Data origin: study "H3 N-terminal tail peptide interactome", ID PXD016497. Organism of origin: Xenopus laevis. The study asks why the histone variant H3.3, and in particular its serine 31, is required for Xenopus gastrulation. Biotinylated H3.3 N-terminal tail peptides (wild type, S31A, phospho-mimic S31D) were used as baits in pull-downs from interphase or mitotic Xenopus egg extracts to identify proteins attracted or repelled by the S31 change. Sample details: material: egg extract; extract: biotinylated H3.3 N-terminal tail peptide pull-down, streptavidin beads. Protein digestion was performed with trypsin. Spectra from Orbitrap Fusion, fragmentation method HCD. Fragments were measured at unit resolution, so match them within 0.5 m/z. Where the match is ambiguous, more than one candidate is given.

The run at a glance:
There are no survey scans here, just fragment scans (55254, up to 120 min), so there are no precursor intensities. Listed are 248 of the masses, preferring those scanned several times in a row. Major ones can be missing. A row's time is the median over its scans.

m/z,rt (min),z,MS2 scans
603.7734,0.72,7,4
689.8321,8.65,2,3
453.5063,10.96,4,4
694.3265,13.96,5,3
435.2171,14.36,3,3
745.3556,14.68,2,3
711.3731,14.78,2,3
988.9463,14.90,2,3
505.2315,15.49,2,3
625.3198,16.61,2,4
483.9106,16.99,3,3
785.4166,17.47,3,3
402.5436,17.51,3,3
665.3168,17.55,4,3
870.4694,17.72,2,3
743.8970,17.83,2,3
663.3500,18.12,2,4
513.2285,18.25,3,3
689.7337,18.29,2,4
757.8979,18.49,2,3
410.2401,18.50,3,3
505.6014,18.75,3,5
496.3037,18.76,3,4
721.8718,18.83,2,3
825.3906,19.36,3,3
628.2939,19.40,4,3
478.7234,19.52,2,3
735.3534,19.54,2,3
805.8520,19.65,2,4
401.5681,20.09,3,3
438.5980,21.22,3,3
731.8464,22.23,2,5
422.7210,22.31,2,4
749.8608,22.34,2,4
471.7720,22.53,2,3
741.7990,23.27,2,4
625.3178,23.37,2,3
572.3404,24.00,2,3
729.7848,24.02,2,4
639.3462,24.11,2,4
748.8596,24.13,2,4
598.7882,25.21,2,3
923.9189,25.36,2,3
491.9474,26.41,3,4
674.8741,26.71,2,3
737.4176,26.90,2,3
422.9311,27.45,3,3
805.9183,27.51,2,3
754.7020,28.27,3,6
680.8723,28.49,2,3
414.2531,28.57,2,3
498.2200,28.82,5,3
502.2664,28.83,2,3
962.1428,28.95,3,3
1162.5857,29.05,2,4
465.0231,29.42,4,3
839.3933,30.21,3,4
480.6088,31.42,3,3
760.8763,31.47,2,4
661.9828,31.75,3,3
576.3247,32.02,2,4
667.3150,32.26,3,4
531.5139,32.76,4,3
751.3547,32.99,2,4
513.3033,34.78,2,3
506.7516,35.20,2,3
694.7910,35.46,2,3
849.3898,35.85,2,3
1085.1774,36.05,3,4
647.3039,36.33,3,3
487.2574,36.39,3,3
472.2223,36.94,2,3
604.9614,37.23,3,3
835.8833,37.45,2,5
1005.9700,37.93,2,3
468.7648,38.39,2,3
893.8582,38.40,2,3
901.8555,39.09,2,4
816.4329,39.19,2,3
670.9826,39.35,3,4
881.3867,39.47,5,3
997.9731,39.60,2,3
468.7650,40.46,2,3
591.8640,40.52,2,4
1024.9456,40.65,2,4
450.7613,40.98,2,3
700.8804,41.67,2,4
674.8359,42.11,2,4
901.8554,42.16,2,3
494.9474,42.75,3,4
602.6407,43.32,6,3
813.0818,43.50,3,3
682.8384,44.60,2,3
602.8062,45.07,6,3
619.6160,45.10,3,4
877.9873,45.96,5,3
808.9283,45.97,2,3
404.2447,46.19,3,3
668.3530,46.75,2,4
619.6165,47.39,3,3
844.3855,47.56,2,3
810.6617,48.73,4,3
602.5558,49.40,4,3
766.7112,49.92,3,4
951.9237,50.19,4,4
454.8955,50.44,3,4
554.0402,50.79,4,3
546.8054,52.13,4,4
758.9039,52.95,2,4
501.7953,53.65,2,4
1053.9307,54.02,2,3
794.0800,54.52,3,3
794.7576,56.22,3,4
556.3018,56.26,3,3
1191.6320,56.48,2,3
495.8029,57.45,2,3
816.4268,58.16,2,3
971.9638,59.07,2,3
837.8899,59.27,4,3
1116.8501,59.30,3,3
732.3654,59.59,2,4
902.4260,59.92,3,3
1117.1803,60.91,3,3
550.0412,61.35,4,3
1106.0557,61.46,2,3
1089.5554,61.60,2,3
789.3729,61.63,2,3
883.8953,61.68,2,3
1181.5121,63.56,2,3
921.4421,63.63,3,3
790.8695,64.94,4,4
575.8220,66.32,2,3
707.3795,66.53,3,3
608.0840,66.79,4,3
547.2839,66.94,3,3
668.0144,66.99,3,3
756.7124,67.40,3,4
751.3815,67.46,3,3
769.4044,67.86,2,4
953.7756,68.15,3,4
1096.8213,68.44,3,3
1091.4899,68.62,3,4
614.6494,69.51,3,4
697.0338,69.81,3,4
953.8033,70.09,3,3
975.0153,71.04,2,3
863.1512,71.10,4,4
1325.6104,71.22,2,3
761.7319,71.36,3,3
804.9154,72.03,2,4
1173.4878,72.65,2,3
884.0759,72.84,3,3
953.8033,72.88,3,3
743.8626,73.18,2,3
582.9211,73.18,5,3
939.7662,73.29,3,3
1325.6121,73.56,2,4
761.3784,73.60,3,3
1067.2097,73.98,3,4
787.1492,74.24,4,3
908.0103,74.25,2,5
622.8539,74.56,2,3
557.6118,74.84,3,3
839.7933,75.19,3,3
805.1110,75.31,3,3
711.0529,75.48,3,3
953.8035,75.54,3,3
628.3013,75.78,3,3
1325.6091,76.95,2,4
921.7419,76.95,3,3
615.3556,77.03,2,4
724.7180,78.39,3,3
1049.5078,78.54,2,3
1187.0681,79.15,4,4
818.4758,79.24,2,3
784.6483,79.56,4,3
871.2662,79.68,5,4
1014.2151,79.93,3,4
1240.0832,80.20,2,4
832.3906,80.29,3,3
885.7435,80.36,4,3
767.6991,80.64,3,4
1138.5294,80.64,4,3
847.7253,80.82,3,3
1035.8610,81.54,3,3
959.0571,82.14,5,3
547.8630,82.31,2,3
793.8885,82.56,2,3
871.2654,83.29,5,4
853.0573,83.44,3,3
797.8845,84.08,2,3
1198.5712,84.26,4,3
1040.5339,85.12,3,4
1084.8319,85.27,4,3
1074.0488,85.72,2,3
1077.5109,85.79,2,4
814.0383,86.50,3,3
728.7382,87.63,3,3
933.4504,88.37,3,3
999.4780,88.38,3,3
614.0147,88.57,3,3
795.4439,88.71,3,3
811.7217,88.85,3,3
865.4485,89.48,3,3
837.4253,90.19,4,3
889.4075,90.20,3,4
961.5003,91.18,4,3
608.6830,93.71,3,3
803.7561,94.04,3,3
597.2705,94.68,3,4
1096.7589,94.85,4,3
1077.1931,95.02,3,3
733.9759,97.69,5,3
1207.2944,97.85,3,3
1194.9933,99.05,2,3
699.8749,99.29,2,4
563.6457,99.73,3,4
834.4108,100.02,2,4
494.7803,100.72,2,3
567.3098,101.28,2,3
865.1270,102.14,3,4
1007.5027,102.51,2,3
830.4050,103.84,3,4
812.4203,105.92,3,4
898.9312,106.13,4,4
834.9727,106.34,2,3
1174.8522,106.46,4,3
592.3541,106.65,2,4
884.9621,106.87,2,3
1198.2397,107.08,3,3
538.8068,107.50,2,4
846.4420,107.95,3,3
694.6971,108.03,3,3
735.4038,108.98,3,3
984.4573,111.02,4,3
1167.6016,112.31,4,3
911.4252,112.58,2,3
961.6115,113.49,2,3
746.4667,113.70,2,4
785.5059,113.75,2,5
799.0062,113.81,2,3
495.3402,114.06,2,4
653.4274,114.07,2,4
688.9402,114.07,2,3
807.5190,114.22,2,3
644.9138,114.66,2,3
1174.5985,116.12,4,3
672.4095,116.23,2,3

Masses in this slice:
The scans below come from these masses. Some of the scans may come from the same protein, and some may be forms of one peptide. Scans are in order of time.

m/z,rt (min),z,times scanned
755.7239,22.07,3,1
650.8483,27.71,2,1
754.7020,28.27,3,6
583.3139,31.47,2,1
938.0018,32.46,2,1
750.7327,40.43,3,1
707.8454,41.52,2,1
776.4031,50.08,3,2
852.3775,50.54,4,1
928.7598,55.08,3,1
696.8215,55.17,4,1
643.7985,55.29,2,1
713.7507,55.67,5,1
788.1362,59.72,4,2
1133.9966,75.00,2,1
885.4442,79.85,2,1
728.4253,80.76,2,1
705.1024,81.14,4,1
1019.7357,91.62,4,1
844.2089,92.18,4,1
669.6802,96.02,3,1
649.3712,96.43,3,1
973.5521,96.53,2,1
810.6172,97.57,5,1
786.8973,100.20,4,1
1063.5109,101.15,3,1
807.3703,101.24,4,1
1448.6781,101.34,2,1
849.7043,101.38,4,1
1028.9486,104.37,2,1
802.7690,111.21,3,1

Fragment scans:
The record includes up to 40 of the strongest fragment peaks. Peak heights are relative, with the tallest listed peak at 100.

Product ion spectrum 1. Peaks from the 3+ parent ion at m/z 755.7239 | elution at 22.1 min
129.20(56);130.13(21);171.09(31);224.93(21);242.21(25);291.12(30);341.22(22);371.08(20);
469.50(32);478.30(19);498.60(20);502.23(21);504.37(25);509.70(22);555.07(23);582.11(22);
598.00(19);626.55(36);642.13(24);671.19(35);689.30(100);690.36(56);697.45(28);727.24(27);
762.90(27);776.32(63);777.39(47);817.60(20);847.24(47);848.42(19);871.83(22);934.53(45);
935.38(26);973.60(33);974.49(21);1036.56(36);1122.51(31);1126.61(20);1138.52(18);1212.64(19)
Interpreted peaks:
ion	m/z
y3	291.12
y7	689.30
y8	776.32
y9	847.24
y10	934.53
y12	1122.51
b2	242.21
b3	371.08
b6	697.45
b9²⁺	478.30
y1-H2O	129.20
b12-H2O	1212.64
b18-H2O²⁺	871.83
y11-NH3²⁺ or y11-H2O²⁺	509.70
y7+i	690.36
y9+i	848.42
y10+i	935.38
Shortlist:
* LKEINVGSNSTSTSASPSTLSGK	0.99

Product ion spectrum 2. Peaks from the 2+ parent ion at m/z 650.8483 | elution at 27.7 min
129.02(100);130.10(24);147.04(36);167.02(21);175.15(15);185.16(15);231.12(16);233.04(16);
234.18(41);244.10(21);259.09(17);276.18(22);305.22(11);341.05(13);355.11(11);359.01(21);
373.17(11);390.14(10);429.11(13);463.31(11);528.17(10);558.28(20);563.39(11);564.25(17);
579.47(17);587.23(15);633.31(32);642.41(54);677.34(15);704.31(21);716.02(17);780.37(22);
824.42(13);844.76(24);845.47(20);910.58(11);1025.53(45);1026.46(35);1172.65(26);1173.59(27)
Interpreted peaks:
ion	m/z
y1	147.04
y2	234.18
y3	305.22
y5	463.31
y6	564.25
y7	677.34
y8	824.42
y10	1025.53
y11	1172.65
b2	276.18
y1-H2O	129.02
b2-NH3	259.09
y10+i	1026.46
Shortlist:
* KFSNFLTSAASK	0.98

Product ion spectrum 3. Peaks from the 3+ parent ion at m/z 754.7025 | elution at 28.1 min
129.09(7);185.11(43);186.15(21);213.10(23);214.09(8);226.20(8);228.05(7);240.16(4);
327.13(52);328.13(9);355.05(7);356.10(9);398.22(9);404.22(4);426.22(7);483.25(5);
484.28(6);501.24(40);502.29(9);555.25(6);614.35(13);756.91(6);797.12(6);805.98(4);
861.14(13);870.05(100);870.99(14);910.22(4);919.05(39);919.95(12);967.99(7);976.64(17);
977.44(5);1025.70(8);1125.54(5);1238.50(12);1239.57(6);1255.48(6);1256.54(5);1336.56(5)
Interpreted peaks:
ion	m/z
y3	404.22
y4	501.24
y5	614.35
y13²⁺	805.98
y15²⁺	919.05
y17²⁺	1025.70
b2	213.10
b3	327.13
b4	426.22
b10²⁺	555.25
y1-H2O	129.09
y4-H2O	483.25
y4-NH3	484.28
y11-H3PO4	1255.48
y11-NH3	1336.56
y13-H3PO4²⁺	756.91
y17-H3PO4²⁺	976.64
a2	185.11
a4	398.22
y15-H3PO4²⁺ or y14²⁺	870.05
y4+i	502.29
y11-H3PO4+i	1256.54
Shortlist:
* VINVPEEKAQS(ph)EEDIPKEK	0.85

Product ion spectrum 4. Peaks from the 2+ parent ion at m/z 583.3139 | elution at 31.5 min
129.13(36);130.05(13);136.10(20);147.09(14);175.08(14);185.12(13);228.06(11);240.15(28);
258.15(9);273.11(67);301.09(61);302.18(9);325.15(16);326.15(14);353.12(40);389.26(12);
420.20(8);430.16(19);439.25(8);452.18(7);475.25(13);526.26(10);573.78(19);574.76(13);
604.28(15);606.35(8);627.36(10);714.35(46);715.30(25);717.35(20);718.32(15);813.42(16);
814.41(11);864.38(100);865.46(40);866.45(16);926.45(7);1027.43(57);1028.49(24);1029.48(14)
Interpreted peaks:
ion	m/z
y1	147.09
y3	389.26
y4	526.26
y5	627.36
y6	714.35
y7	813.42
y8	926.45
b2	240.15
b3	353.12
b4	452.18
y1-H2O	129.13
y2-H2O	258.15
a3	325.15
y6+i	715.30
Shortlist:
* (pyro)-QQLVSTHLEK	0.99

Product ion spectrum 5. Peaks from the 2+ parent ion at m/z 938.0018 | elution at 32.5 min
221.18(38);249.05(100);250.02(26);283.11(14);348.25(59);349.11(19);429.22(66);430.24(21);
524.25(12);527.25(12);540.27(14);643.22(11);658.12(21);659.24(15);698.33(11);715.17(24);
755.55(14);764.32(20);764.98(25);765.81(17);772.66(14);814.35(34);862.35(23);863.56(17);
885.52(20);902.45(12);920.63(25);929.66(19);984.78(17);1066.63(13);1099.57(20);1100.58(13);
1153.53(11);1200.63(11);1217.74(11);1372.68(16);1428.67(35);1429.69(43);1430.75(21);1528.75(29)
Interpreted peaks:
ion	m/z
y4	429.22
y8	885.52
y10	1099.57
y11	1200.63
y14	1428.67
y15²⁺	764.32
y16²⁺	814.35
b2	249.05
b3	348.25
b12	1217.74
b15²⁺	772.66
y5-NH3	540.27
y15-H2O²⁺	755.55
b14-NH3	1429.69
a2	221.18
y4+i	430.24
b14-NH3+i	1430.75
Shortlist:
* TFVVGGNTDVKVTQPGQK	0.99

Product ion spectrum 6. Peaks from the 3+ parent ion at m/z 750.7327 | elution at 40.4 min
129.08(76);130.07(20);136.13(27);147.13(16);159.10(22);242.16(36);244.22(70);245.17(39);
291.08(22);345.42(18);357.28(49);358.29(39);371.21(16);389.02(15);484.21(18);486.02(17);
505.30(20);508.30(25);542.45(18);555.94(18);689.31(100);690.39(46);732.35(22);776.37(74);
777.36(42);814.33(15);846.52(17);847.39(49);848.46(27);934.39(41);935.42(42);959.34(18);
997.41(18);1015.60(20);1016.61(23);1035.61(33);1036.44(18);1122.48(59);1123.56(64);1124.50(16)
Interpreted peaks:
ion	m/z
y1	147.13
y3	291.08
y5	505.30
y7	689.31
y7²⁺	345.42
y8	776.37
y9	847.39
y10	934.39
y11	1035.61
y12	1122.48
b2	242.16
b3	371.21
b4	484.21
b8	814.33
b10²⁺	508.30
y1-H2O	129.08
b10-H2O	997.41
b11-H2O²⁺	555.94
y7+i	690.39
y8+i	777.36
y9+i	848.46
y11+i	1036.44
Shortlist:
* LKEISVGSNSISTSASPSTLSGK	0.99

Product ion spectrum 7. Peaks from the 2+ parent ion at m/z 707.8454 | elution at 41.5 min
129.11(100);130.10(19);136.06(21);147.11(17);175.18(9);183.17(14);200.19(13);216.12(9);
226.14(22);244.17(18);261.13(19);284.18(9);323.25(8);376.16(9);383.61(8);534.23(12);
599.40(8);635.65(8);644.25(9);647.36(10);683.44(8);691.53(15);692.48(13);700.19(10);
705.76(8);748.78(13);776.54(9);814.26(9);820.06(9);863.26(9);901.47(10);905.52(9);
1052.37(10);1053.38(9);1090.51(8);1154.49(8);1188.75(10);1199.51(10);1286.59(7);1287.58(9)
Interpreted peaks:
ion	m/z
y1	147.11
y2	261.13
y3	376.16
y5	534.23
y6	647.36
y8	905.52
y9	1052.37
y10	1199.51
y11	1286.59
y11²⁺	644.25
b2	216.12
b10	1154.49
y1-H2O	129.11
y2-NH3	244.17
y9+i	1053.38
Shortlist:
* KSFFEELSADNK	0.99

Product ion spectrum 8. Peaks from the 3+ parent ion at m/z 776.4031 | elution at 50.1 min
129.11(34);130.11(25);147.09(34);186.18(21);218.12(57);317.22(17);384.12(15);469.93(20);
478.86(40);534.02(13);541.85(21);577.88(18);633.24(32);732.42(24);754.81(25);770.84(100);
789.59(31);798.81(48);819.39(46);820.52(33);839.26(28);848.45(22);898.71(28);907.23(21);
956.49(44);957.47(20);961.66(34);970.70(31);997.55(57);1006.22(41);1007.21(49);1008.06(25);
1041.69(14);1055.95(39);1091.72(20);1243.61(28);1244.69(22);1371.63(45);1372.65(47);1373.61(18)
Interpreted peaks:
ion	m/z
y1	147.09
y2	218.12
y3	317.22
y7	633.24
y8	732.42
y9	819.39
y10	956.49
y10²⁺	478.86
y18²⁺	907.23
y20²⁺	1007.21
b12	1243.61
b13	1371.63
b14²⁺	754.81
b17²⁺	898.71
b19²⁺	970.70
b20²⁺	1006.22
b21²⁺	1055.95
y1-H2O	129.11
b4-H2O	384.12
b11-H2O²⁺	577.88
b15-H2O²⁺	789.59
b19-H2O²⁺	961.66
y16²⁺ or b15²⁺	798.81
y10+i	957.47
b12+i	1244.69
b13+i	1372.65
Shortlist:
* (ac)-SGQSITDRITAAQHSVTGSAVAK	0.99

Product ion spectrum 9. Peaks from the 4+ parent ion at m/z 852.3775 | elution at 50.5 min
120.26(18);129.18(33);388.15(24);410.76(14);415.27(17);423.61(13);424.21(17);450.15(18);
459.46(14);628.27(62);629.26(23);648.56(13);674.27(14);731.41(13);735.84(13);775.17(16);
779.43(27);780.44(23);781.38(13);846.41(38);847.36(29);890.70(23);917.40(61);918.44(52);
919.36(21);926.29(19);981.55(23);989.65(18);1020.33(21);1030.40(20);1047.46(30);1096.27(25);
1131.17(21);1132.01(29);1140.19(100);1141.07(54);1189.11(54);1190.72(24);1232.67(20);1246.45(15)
Interpreted peaks:
ion	m/z
y4	450.15
y7	779.43
y9	1020.33
y15²⁺	890.70
y18²⁺	1096.27
y20²⁺	1189.11
b4	415.27
b6	628.27
b7	775.17
b7²⁺	388.15
b8	846.41
b8²⁺	424.21
b9	917.40
b9²⁺	459.46
b10	1030.40
y6-H2O	674.27
y17-H3PO4²⁺	989.65
y20-H3PO4²⁺	1140.19
b2²⁺ or y1-H2O	129.18
b6+i	629.26
Shortlist:
* KQGTNVFAALGEDQS(ph)DEEEEEQISNKESSK	0.65
* KQGTNVFAALGEDQSDEEEEEQIS(ph)NKESSK	0.05
The doubt is over which residue is modified.

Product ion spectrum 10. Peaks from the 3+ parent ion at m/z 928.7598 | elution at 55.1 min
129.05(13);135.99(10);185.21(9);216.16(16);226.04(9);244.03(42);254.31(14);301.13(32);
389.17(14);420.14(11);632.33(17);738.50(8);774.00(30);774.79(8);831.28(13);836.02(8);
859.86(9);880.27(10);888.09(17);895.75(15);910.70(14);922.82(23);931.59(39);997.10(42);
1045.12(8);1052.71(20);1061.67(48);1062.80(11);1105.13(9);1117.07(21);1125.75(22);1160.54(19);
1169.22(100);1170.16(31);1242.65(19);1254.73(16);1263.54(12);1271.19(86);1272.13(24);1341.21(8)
Interpreted peaks:
ion	m/z
y5	632.33
y12²⁺	774.00
y13²⁺	831.28
y14²⁺	888.09
y15²⁺	931.59
y16²⁺	997.10
y17²⁺	1061.67
y18²⁺	1125.75
y19²⁺	1169.22
y20²⁺	1242.65
y21²⁺	1271.19
b2	244.03
b3	301.13
b22³⁺	880.27
y1-H2O	129.05
y17-H2O²⁺	1052.71
b2-H2O	226.04
a4	420.14
a2 or y2-H2O	216.16
Shortlist:
* NEGFSQEMSLDEWRSLQDQNRSK	0.99

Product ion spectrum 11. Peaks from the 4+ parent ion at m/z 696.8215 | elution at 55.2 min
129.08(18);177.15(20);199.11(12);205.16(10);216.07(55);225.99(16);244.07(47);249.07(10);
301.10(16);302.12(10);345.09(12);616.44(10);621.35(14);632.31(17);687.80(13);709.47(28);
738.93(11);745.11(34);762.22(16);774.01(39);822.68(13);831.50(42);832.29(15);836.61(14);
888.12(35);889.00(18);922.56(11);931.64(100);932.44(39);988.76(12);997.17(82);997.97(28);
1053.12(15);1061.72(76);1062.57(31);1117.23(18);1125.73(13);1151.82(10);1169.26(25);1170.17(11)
Same neutral mass as scan 10, in a different charge state and at about the same time. The peaks in common include scan 10's y12²⁺, y13²⁺, y14²⁺, y15²⁺, y16²⁺, y17²⁺, y18²⁺ and y19²⁺.
Interpreted peaks:
ion	m/z
y5	632.31
y10²⁺	616.44
y11²⁺	709.47
y12²⁺	774.01
y13²⁺	831.50
y14²⁺	888.12
y15²⁺	931.64
y15³⁺	621.35
y16²⁺	997.17
y17²⁺	1061.72
y18²⁺	1125.73
y19²⁺	1169.26
b2	244.07
b3	301.10
y1-H2O	129.08
y15-H2O²⁺	922.56
b2-H2O	225.99
a2	216.07
Shortlist:
* NEGFSQEMSLDEWRSLQDQNRSK	0.99

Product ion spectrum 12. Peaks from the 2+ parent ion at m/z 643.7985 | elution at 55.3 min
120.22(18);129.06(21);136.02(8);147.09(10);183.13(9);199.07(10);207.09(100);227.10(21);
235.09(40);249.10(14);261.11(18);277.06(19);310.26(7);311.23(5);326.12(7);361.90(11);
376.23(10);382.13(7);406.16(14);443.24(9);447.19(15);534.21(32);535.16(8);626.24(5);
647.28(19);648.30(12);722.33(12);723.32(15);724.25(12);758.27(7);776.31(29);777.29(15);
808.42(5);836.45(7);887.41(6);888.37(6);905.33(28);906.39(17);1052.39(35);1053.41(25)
Compared with scan 7, this peptide measures about 128.09 Da lighter. Recurring here: that scan's y1, y2, y3, y5, y6, y8 and y9.
Interpreted peaks:
ion	m/z
y1	147.09
y2	261.11
y3	376.23
y4	447.19
y5	534.21
y6	647.28
y7	776.31
y8	905.33
y9	1052.39
b2	235.09
b3	382.13
y1-H2O	129.06
y7-H2O	758.27
y8-H2O	887.41
a2	207.09
imm. F	120.22
y5+i	535.16
y7+i	777.29
y8+i	906.39
y9+i	1053.41
Shortlist:
* SFFEELSADNK	0.99

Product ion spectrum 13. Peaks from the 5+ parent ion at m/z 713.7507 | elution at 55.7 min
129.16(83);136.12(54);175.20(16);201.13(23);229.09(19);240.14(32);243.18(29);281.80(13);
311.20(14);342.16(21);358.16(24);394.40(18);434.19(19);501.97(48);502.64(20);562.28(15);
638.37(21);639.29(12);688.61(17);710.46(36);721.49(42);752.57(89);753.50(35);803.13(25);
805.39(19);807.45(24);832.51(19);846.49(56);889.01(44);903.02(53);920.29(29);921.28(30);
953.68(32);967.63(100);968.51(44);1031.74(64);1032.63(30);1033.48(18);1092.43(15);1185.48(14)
Interpreted peaks:
ion	m/z
y1	175.20
y3	434.19
y4	562.28
y4²⁺	281.80
y6	805.39
y7	920.29
y10²⁺	638.37
y12²⁺	752.57
b2	229.09
b12²⁺	721.49
b13²⁺	803.13
b14²⁺	846.49
b15²⁺	903.02
b16²⁺	967.63
b17²⁺	1031.74
a2	201.13
prec-H2O⁵⁺	710.46
imm. Y	136.12
Shortlist:
* EVRPNIMDRSNEYSIEKPMEILDQDKQMR	0.99

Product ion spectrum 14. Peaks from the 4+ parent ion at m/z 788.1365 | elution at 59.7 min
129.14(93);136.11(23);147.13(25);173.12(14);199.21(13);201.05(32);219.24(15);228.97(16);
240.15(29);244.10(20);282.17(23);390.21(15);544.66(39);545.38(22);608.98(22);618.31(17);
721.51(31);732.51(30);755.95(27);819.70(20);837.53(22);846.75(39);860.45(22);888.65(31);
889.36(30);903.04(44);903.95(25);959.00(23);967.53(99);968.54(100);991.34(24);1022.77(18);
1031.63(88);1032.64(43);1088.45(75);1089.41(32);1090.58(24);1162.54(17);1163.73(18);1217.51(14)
Against scan 13, the neutral mass is about 415.20 Da lighter. The peaks in common include that scan's b2, b12²⁺, b14²⁺, b15²⁺, b16²⁺ and b17²⁺. Moved by the same mass, divided by the ion's charge: scan 13's y4 to 147.13 (y1 here), y6 to 390.21 (y3 here), y12²⁺ to 544.66 (y9²⁺ here).
Interpreted peaks:
ion	m/z
y1	147.13
y3	390.21
y5	618.31
y7	860.45
y8	991.34
y9	1088.45
y9²⁺	544.66
y10²⁺	608.98
y18³⁺	732.51
b2	228.97
b12²⁺	721.51
b14²⁺	846.75
b15²⁺	903.04
b16²⁺	967.53
b17²⁺	1031.63
y1-H2O	129.14
y2-H2O	244.10
b14-H2O²⁺	837.53
a2	201.05
imm. Y	136.11
y9+i	1089.41
Shortlist:
* EVRPNIMDRSNEYSIEKPMEILDQDK	0.90

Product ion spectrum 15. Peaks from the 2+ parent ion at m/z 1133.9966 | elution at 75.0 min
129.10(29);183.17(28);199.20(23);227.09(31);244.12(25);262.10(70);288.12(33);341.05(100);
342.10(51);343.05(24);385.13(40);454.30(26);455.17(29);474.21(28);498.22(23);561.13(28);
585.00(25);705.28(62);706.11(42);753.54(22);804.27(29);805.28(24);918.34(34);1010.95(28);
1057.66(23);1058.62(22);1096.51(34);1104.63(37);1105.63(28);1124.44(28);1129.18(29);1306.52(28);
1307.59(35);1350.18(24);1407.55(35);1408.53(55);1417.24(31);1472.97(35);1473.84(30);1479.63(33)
Interpreted peaks:
ion	m/z
y2	262.10
y4	474.21
y5	561.13
y7	705.28
y8	804.27
y9	918.34
y10	1104.63
y12	1306.52
y13	1407.55
y2-H2O	244.12
b3-H2O	385.13
b4-H2O	498.22
a2	288.12
y10+i	1105.63
Shortlist:
* EWSIDSAATSDWNVGSSPDSR	0.90

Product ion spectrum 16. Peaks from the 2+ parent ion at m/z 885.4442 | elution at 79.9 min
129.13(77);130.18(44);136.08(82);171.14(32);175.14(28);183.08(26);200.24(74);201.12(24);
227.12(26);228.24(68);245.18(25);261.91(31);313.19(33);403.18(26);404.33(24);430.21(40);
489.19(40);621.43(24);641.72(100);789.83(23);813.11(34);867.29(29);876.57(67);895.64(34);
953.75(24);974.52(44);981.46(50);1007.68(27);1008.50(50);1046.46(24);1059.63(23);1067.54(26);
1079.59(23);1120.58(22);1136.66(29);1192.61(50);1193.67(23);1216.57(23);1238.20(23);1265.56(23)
Interpreted peaks: no ion series assigned
Shortlist: not identified

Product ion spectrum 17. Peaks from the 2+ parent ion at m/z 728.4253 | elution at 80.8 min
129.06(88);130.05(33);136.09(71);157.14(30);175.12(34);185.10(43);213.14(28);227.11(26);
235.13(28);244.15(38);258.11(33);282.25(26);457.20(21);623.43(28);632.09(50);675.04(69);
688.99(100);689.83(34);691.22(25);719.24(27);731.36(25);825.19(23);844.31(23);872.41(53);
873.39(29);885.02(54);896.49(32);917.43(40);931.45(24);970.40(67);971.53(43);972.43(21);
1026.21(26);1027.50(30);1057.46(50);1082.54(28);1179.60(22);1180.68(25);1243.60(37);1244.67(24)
Interpreted peaks:
ion	m/z
y1	175.12
y8	970.40
y9	1057.46
y11	1243.60
b2	213.14
y1-H2O	157.14
b3-H2O	282.25
a2	185.10
prec-H2O²⁺	719.24
y8+i	971.53
y11+i	1244.67
Shortlist:
* VLSVSPLLEETLR	0.90

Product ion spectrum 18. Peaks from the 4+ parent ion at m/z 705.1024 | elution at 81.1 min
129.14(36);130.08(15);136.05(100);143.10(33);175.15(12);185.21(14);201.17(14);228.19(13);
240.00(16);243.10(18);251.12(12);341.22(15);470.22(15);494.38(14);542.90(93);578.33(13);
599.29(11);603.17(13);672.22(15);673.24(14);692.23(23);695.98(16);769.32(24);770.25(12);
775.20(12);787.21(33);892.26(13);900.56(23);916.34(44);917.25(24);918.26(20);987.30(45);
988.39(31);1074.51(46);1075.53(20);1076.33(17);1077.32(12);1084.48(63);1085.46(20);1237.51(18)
Interpreted peaks:
ion	m/z
y1	175.15
y4	470.22
y6	672.22
y7	787.21
y8	900.56
y9	987.30
y9²⁺	494.38
y10	1084.48
y10²⁺	542.90
y11²⁺	578.33
y13²⁺	692.23
b6	599.29
b14²⁺	775.20
b17²⁺	916.34
y2-H2O	228.19
y7-H2O	769.32
b3-H2O	240.00
imm. Y	136.05
y7-H2O+i	770.25
y9+i	988.39
y10+i	1085.46
Shortlist:
* GSIEVLIKEYSSELNAPSLDSDSHAR	0.90

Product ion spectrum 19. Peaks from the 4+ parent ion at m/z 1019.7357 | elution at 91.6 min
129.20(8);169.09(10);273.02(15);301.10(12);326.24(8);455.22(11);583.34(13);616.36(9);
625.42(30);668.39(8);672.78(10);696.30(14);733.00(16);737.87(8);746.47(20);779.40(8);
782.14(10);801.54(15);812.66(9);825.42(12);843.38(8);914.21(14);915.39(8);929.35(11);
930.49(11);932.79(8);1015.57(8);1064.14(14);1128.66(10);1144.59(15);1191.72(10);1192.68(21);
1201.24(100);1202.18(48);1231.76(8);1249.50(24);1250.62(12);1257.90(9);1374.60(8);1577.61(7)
Interpreted peaks:
ion	m/z
y7	843.38
y8	914.21
y10	1144.59
y12	1374.60
y21²⁺	1201.24
y22²⁺	1257.90
y28³⁺	1064.14
b2	301.10
b11	1249.50
b11²⁺	625.42
b13²⁺	746.47
b14²⁺	782.14
y1-H2O	129.20
y7-H2O	825.42
b6-H2O	668.39
a2	273.02
y8+i	915.39
Shortlist:
* NWGSIKEAFSEIEAIPVEEQIETTETTEATEEEHAK	0.90

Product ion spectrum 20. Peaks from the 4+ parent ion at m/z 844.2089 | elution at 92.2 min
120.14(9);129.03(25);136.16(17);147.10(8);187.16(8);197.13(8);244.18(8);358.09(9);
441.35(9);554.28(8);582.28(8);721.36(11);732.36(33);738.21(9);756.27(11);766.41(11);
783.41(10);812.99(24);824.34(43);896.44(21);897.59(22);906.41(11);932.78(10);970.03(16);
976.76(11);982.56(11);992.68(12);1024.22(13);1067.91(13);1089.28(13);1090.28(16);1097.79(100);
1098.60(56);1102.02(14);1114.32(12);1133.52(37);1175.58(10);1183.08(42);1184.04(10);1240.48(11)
Interpreted peaks:
ion	m/z
y1	147.10
y5	582.28
y19²⁺	1097.79
y19³⁺	732.36
y20²⁺	1133.52
y21²⁺	1183.08
b4	441.35
b5	554.28
b7	783.41
y1-H2O	129.03
y10-H2O	1175.58
b7-NH3	766.41
b9-NH3	992.68
b8 or y15²⁺	896.44
imm. F	120.14
imm. Y	136.16
Shortlist:
* INNVIDNLIVAPGTFEVQIEEVRQVGSYKK as its M+1 isotope	0.75
* INNVIDN(deam)LIVAPGTFEVQIEEVRQVGSYKK	0.05

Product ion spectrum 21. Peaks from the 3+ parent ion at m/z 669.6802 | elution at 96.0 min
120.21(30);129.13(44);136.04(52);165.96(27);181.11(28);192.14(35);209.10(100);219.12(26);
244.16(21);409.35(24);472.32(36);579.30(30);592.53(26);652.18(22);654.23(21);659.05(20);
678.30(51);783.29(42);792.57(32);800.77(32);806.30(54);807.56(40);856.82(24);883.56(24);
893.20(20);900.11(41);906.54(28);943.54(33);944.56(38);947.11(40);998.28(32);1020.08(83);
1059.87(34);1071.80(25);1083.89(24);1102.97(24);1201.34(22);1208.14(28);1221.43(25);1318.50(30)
Interpreted peaks:
ion	m/z
y3	409.35
y5	579.30
y6	678.30
y7	806.30
y8	943.54
y8²⁺	472.32
y11	1318.50
y13²⁺	783.29
y14²⁺	856.82
y15²⁺	900.11
b2	209.10
b10	1201.34
y2-H2O	244.16
b10-H2O²⁺	592.53
a2	181.11
imm. F	120.21
Shortlist:
* AHSFFVDFLHQVGLFSR	0.99

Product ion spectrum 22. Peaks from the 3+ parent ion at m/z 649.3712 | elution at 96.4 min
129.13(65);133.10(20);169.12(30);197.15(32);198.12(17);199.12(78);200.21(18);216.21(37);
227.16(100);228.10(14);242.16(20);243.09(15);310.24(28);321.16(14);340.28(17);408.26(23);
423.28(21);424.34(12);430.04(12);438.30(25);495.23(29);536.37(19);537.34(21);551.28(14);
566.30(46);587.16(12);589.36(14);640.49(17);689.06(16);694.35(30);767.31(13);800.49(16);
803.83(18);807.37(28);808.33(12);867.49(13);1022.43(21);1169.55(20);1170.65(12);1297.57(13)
Interpreted peaks:
ion	m/z
y3	321.16
y4	408.26
y5	495.23
y6	566.30
y7	694.35
y8	807.37
y10	1022.43
y11	1169.55
y12	1297.57
y15²⁺	803.83
b2	227.16
b3	340.28
b5	536.37
y2-H2O	216.21
y12-H2O²⁺	640.49
a2	199.12
y8+i	808.33
y11+i	1170.65
Shortlist:
* LLLPVLQFSQIQASSSKS	0.99

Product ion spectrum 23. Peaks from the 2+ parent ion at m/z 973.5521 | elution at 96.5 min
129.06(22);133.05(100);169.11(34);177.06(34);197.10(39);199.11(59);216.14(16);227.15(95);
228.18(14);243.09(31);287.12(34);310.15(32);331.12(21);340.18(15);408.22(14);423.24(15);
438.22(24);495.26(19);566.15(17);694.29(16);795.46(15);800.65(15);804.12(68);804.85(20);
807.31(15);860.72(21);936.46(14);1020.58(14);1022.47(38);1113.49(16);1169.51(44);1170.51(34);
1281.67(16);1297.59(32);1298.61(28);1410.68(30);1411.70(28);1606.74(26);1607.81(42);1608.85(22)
Same neutral mass as scan 22, in a different charge state and at about the same time. Shared peaks include scan 22's y5, y6, y7, y8, y10, y11, y12 and y15²⁺.
Interpreted peaks:
ion	m/z
y4	408.22
y5	495.26
y6	566.15
y7	694.29
y8	807.31
y10	1022.47
y11	1169.51
y12	1297.59
y13	1410.68
y15	1606.74
y15²⁺	804.12
y16²⁺	860.72
b2	227.15
b3	340.18
y2-H2O	216.14
b15-H2O	1607.81
a2	199.11
y11+i	1170.51
y12+i	1298.61
y13+i	1411.70
Shortlist:
* LLLPVLQFSQIQASSSKS	0.99

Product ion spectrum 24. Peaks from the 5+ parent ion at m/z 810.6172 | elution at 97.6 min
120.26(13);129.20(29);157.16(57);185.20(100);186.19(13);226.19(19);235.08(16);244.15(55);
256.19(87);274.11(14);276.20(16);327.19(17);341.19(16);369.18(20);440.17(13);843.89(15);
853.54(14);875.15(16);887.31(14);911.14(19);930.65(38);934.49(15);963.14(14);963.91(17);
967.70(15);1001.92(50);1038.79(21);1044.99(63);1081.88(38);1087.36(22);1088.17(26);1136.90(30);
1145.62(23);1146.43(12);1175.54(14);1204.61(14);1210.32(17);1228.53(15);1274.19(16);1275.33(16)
Interpreted peaks:
ion	m/z
y2	244.15
y14²⁺	875.15
y19²⁺	1145.62
y21²⁺	1274.19
y23³⁺	930.65
y25³⁺	1001.92
y26³⁺	1044.99
b2	185.20
b3	256.19
b4	369.18
b5	440.17
y1-H2O	129.20
y2-H2O	226.19
a2	157.16
a4	341.19
y27³⁺ or y18-H2O²⁺	1087.36
imm. F	120.26
Shortlist:
* LAALASDFQEDVLQEKVEEIAEQEHFLLHQETLPK as its M+1 isotope	0.85

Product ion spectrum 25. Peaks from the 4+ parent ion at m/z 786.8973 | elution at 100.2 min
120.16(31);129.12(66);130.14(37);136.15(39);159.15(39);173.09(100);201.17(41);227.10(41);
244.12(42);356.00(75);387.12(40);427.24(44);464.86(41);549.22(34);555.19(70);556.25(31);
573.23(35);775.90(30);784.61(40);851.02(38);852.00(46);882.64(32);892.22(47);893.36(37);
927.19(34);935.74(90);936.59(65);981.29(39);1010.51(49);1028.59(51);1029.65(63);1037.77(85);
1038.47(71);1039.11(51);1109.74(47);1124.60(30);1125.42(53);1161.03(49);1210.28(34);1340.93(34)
Interpreted peaks:
ion	m/z
y8	1028.59
y13²⁺	784.61
y15²⁺	892.22
y16²⁺	935.74
y18²⁺	1037.77
b3	387.12
b5	573.23
y1-H2O	129.12
y13-H2O²⁺ or y13-NH3²⁺	775.90
imm. F	120.16
imm. W	159.15
Shortlist:
* WAESVPEEAAGFSNTSLILLHQLEDKMK as its M+1 isotope	0.80
* WAESVPEEAAGFSN(deam)TSLILLHQLEDKMK	0.10
The 1 Da shift has two readings: isotope or deamidation.

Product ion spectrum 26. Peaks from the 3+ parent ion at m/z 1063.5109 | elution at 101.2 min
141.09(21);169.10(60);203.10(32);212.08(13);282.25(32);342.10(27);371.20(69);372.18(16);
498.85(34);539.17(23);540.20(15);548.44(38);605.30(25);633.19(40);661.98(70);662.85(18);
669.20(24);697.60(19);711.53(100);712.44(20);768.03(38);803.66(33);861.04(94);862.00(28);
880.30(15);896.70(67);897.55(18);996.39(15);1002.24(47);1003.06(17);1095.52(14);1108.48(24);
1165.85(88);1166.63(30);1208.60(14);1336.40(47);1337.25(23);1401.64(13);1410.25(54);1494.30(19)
Interpreted peaks:
ion	m/z
y2	203.10
y4	371.20
b8	996.39
b8²⁺	498.85
b9	1095.52
b9²⁺	548.44
b10	1208.60
b11²⁺	661.98
b12²⁺	711.53
b13²⁺	768.03
b14²⁺	803.66
b15²⁺	861.04
b16²⁺	896.70
b18²⁺	1002.24
b20²⁺	1108.48
b21²⁺	1165.85
b24²⁺	1336.40
a5 or b10²⁺	605.30
y6 or b5	633.19
y4+i	372.18
Shortlist:
* REEAFPHEVINVLADAPNPDDPEDFPALA	0.99

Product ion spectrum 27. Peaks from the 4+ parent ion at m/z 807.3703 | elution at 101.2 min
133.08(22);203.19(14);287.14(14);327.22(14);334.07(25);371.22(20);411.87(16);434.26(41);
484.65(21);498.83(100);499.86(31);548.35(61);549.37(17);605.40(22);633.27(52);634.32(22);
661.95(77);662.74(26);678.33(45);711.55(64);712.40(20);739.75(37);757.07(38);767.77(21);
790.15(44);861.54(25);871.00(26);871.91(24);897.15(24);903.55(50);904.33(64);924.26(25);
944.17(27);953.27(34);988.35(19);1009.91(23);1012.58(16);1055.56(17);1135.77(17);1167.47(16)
Interpreted peaks:
ion	m/z
y2	203.19
y4	371.22
y9	1012.58
b7²⁺	434.26
b8²⁺	498.83
b9²⁺	548.35
b11²⁺	661.95
b12²⁺	711.55
b13²⁺	767.77
y6 or b5	633.27
Shortlist:
* REEAFPHEVINVLADAPNPDDPEDFPALA + a calcium ion in place of two protons (+37.947 Da) (site open)	0.40

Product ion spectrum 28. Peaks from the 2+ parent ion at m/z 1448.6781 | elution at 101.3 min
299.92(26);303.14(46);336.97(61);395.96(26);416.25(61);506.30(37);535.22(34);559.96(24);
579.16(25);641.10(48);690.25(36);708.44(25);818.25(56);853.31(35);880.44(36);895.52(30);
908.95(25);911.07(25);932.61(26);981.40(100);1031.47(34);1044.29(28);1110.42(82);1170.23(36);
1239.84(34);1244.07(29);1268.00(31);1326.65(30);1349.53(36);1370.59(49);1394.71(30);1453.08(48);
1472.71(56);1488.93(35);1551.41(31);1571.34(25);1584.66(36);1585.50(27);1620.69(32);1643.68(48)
Interpreted peaks:
ion	m/z
y2	303.14
y3	416.25
y5	708.44
y7	880.44
y9	1110.42
y11	1370.59
y13	1584.66
y17²⁺	1031.47
b6-NH3	690.25
y4 or b5	579.16
y8 or b8-NH3	981.40
y13+i	1585.50
Shortlist:
* IGFFNQQYADQLTMEETATEYLQR	0.90

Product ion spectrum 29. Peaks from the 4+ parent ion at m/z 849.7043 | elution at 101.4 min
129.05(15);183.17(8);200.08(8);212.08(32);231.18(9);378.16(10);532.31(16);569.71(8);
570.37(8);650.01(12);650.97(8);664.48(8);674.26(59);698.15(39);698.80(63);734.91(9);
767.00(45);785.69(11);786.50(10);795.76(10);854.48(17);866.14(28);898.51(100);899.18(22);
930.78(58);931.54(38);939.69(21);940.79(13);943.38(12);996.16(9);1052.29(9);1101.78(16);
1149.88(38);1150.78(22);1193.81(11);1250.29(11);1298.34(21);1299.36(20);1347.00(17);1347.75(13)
Interpreted peaks:
ion	m/z
y4	532.31
y15²⁺	854.48
y15³⁺	570.37
y17²⁺	939.69
y18²⁺	996.16
y18³⁺	664.48
y21²⁺	1149.88
y21³⁺	767.00
y22³⁺	795.76
y24²⁺	1298.34
y24³⁺	866.14
y25²⁺	1347.00
y26³⁺	930.78
b8	898.51
b2-H2O	231.18
b3-H2O	378.16
Shortlist:
* FTFPNPPPLSPPILGLHGVDFGYSGQKPLFR	0.90

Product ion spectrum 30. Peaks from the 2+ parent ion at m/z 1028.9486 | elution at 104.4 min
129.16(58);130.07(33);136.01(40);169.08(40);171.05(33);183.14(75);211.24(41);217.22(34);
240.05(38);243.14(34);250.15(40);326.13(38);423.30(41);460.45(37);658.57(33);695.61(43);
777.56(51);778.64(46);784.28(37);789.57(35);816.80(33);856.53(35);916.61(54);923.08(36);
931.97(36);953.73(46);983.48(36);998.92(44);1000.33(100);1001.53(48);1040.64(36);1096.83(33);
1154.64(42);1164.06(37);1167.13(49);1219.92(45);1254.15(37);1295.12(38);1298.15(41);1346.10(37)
Interpreted peaks: no ion series assigned
Shortlist: none found

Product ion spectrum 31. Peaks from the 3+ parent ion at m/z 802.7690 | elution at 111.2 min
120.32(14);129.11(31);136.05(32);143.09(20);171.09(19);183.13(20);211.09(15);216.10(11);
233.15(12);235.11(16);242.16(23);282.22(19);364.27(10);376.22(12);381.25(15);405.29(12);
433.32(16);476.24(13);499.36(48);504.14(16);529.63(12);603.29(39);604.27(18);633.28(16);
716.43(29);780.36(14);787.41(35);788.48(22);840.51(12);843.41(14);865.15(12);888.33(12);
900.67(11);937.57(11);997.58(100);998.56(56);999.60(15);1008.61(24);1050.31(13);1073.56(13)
Interpreted peaks:
ion	m/z
y4	433.32
y6	603.29
y7	716.43
y8	787.41
y9	900.67
y10	997.58
y10²⁺	499.36
b2	171.09
b3	242.16
b4	405.29
b5	504.14
b6	633.28
b7	780.36
b9	1008.61
y1-H2O	129.11
a2	143.09
a5	476.24
imm. Y	136.05
y6+i	604.27
y8+i	788.48
y10+i	998.56
Shortlist:
* GIAYVEFLDQSSVPLAIGLTGQK	0.99

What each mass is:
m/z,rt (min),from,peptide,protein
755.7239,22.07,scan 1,LKEINVGSNSTSTSASPSTLSGK,picalml.L
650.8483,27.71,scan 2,KFSNFLTSAASK,fam114a1.L
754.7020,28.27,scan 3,VINVPEEKAQS(ph)EEDIPKEK,abcf1.L
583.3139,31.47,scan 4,(pyro)-QQLVSTHLEK,dctn2-a (or a close relative)
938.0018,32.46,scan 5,TFVVGGNTDVKVTQPGQK,habp4.L
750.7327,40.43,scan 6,LKEISVGSNSISTSASPSTLSGK,a variant or close relative of picalml.L
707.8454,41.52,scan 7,KSFFEELSADNK,abcf1.L
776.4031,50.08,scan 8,(ac)-SGQSITDRITAAQHSVTGSAVAK,picalml.L
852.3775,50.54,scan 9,KQGTNVFAALGEDQS(ph)DEEEEEQISNKESSK (uncertain),"abcf1.L, if the peptide is right"
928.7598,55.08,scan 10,NEGFSQEMSLDEWRSLQDQNRSK,habp4.L
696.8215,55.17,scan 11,NEGFSQEMSLDEWRSLQDQNRSK,habp4.L
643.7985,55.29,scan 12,SFFEELSADNK,abcf1.L
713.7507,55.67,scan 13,EVRPNIMDRSNEYSIEKPMEILDQDKQMR,habp4.L
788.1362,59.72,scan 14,EVRPNIMDRSNEYSIEKPMEILDQDK,habp4.L
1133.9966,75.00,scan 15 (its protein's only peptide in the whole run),EWSIDSAATSDWNVGSSPDSR,acp1.S (rests on one peptide)
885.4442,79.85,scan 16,unknown,-
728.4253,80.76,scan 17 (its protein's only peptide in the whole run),VLSVSPLLEETLR,Uncharacterized protein (A0A974CQY5) (rests on one peptide)
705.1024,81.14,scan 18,GSIEVLIKEYSSELNAPSLDSDSHAR,rbm25.S
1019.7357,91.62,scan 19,NWGSIKEAFSEIEAIPVEEQIETTETTEATEEEHAK,habp4.L
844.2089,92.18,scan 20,INNVIDNLIVAPGTFEVQIEEVRQVGSYKK as its M+1 isotope (uncertain),"ilf2.S, if the peptide is right"
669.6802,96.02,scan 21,AHSFFVDFLHQVGLFSR,Nuclear pore complex protein Nup133 (A0A974DD84)
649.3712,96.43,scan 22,LLLPVLQFSQIQASSSKS,fam114a1.L
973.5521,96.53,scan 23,LLLPVLQFSQIQASSSKS,fam114a1.L
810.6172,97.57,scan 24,LAALASDFQEDVLQEKVEEIAEQEHFLLHQETLPK as its M+1 isotope,Nuclear pore complex protein Nup133 (A0A974DD84)
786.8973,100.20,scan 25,WAESVPEEAAGFSNTSLILLHQLEDKMK as its M+1 isotope (uncertain),Nuclear pore complex protein Nup133 (A0A974DD84)
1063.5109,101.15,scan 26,REEAFPHEVINVLADAPNPDDPEDFPALA,habp4.L
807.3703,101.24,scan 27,REEAFPHEVINVLADAPNPDDPEDFPALA + a calcium ion in place of two protons (+37.947 Da) (site open) (only a guess),"habp4.L, if the peptide is right"
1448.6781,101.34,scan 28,IGFFNQQYADQLTMEETATEYLQR,abcf1.L
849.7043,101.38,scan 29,FTFPNPPPLSPPILGLHGVDFGYSGQKPLFR,abcf1.L
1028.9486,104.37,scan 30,unknown,-
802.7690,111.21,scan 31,GIAYVEFLDQSSVPLAIGLTGQK,rbm39.L

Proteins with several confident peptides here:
- Scans 1, 6 and 8: 3 peptides of Phosphatidylinositol-binding clathrin assembly protein (picalml.L, A0A8J1LHX3) or of its close relatives.
- Scans 2, 22 and 23: 2 peptides of protein NOXP20 isoform X1 (fam114a1.L, A0A1L8HTP8). These scans cover residues 466-477 and 507-524 of its 524 residues.
- Scans 3, 7, 12, 28 and 29: 5 peptides of ATP-binding cassette sub-family F member 1 (abcf1.L, Q66J73). These scans cover residues 36-47, 171-189, 653-683 and 731-754 of its 888 residues. Scan 9 may belong here too.
- Scans 5, 10, 11, 13, 14, 19 and 26: 6 peptides of Intracellular hyaluronan-binding protein 4.L (habp4.L, Q6PB22). These scans cover residues 108-125, 157-185, 239-274, 280-302 and 376-404 of its 404 residues. Scan 27 may belong here too.
- Scans 21, 24 and 25: 3 peptides of Nuclear pore complex protein Nup133 (XELAEV_18018579mg, A0A974DD84). These scans cover residues 565-609 and 960-994 of its 1140 residues.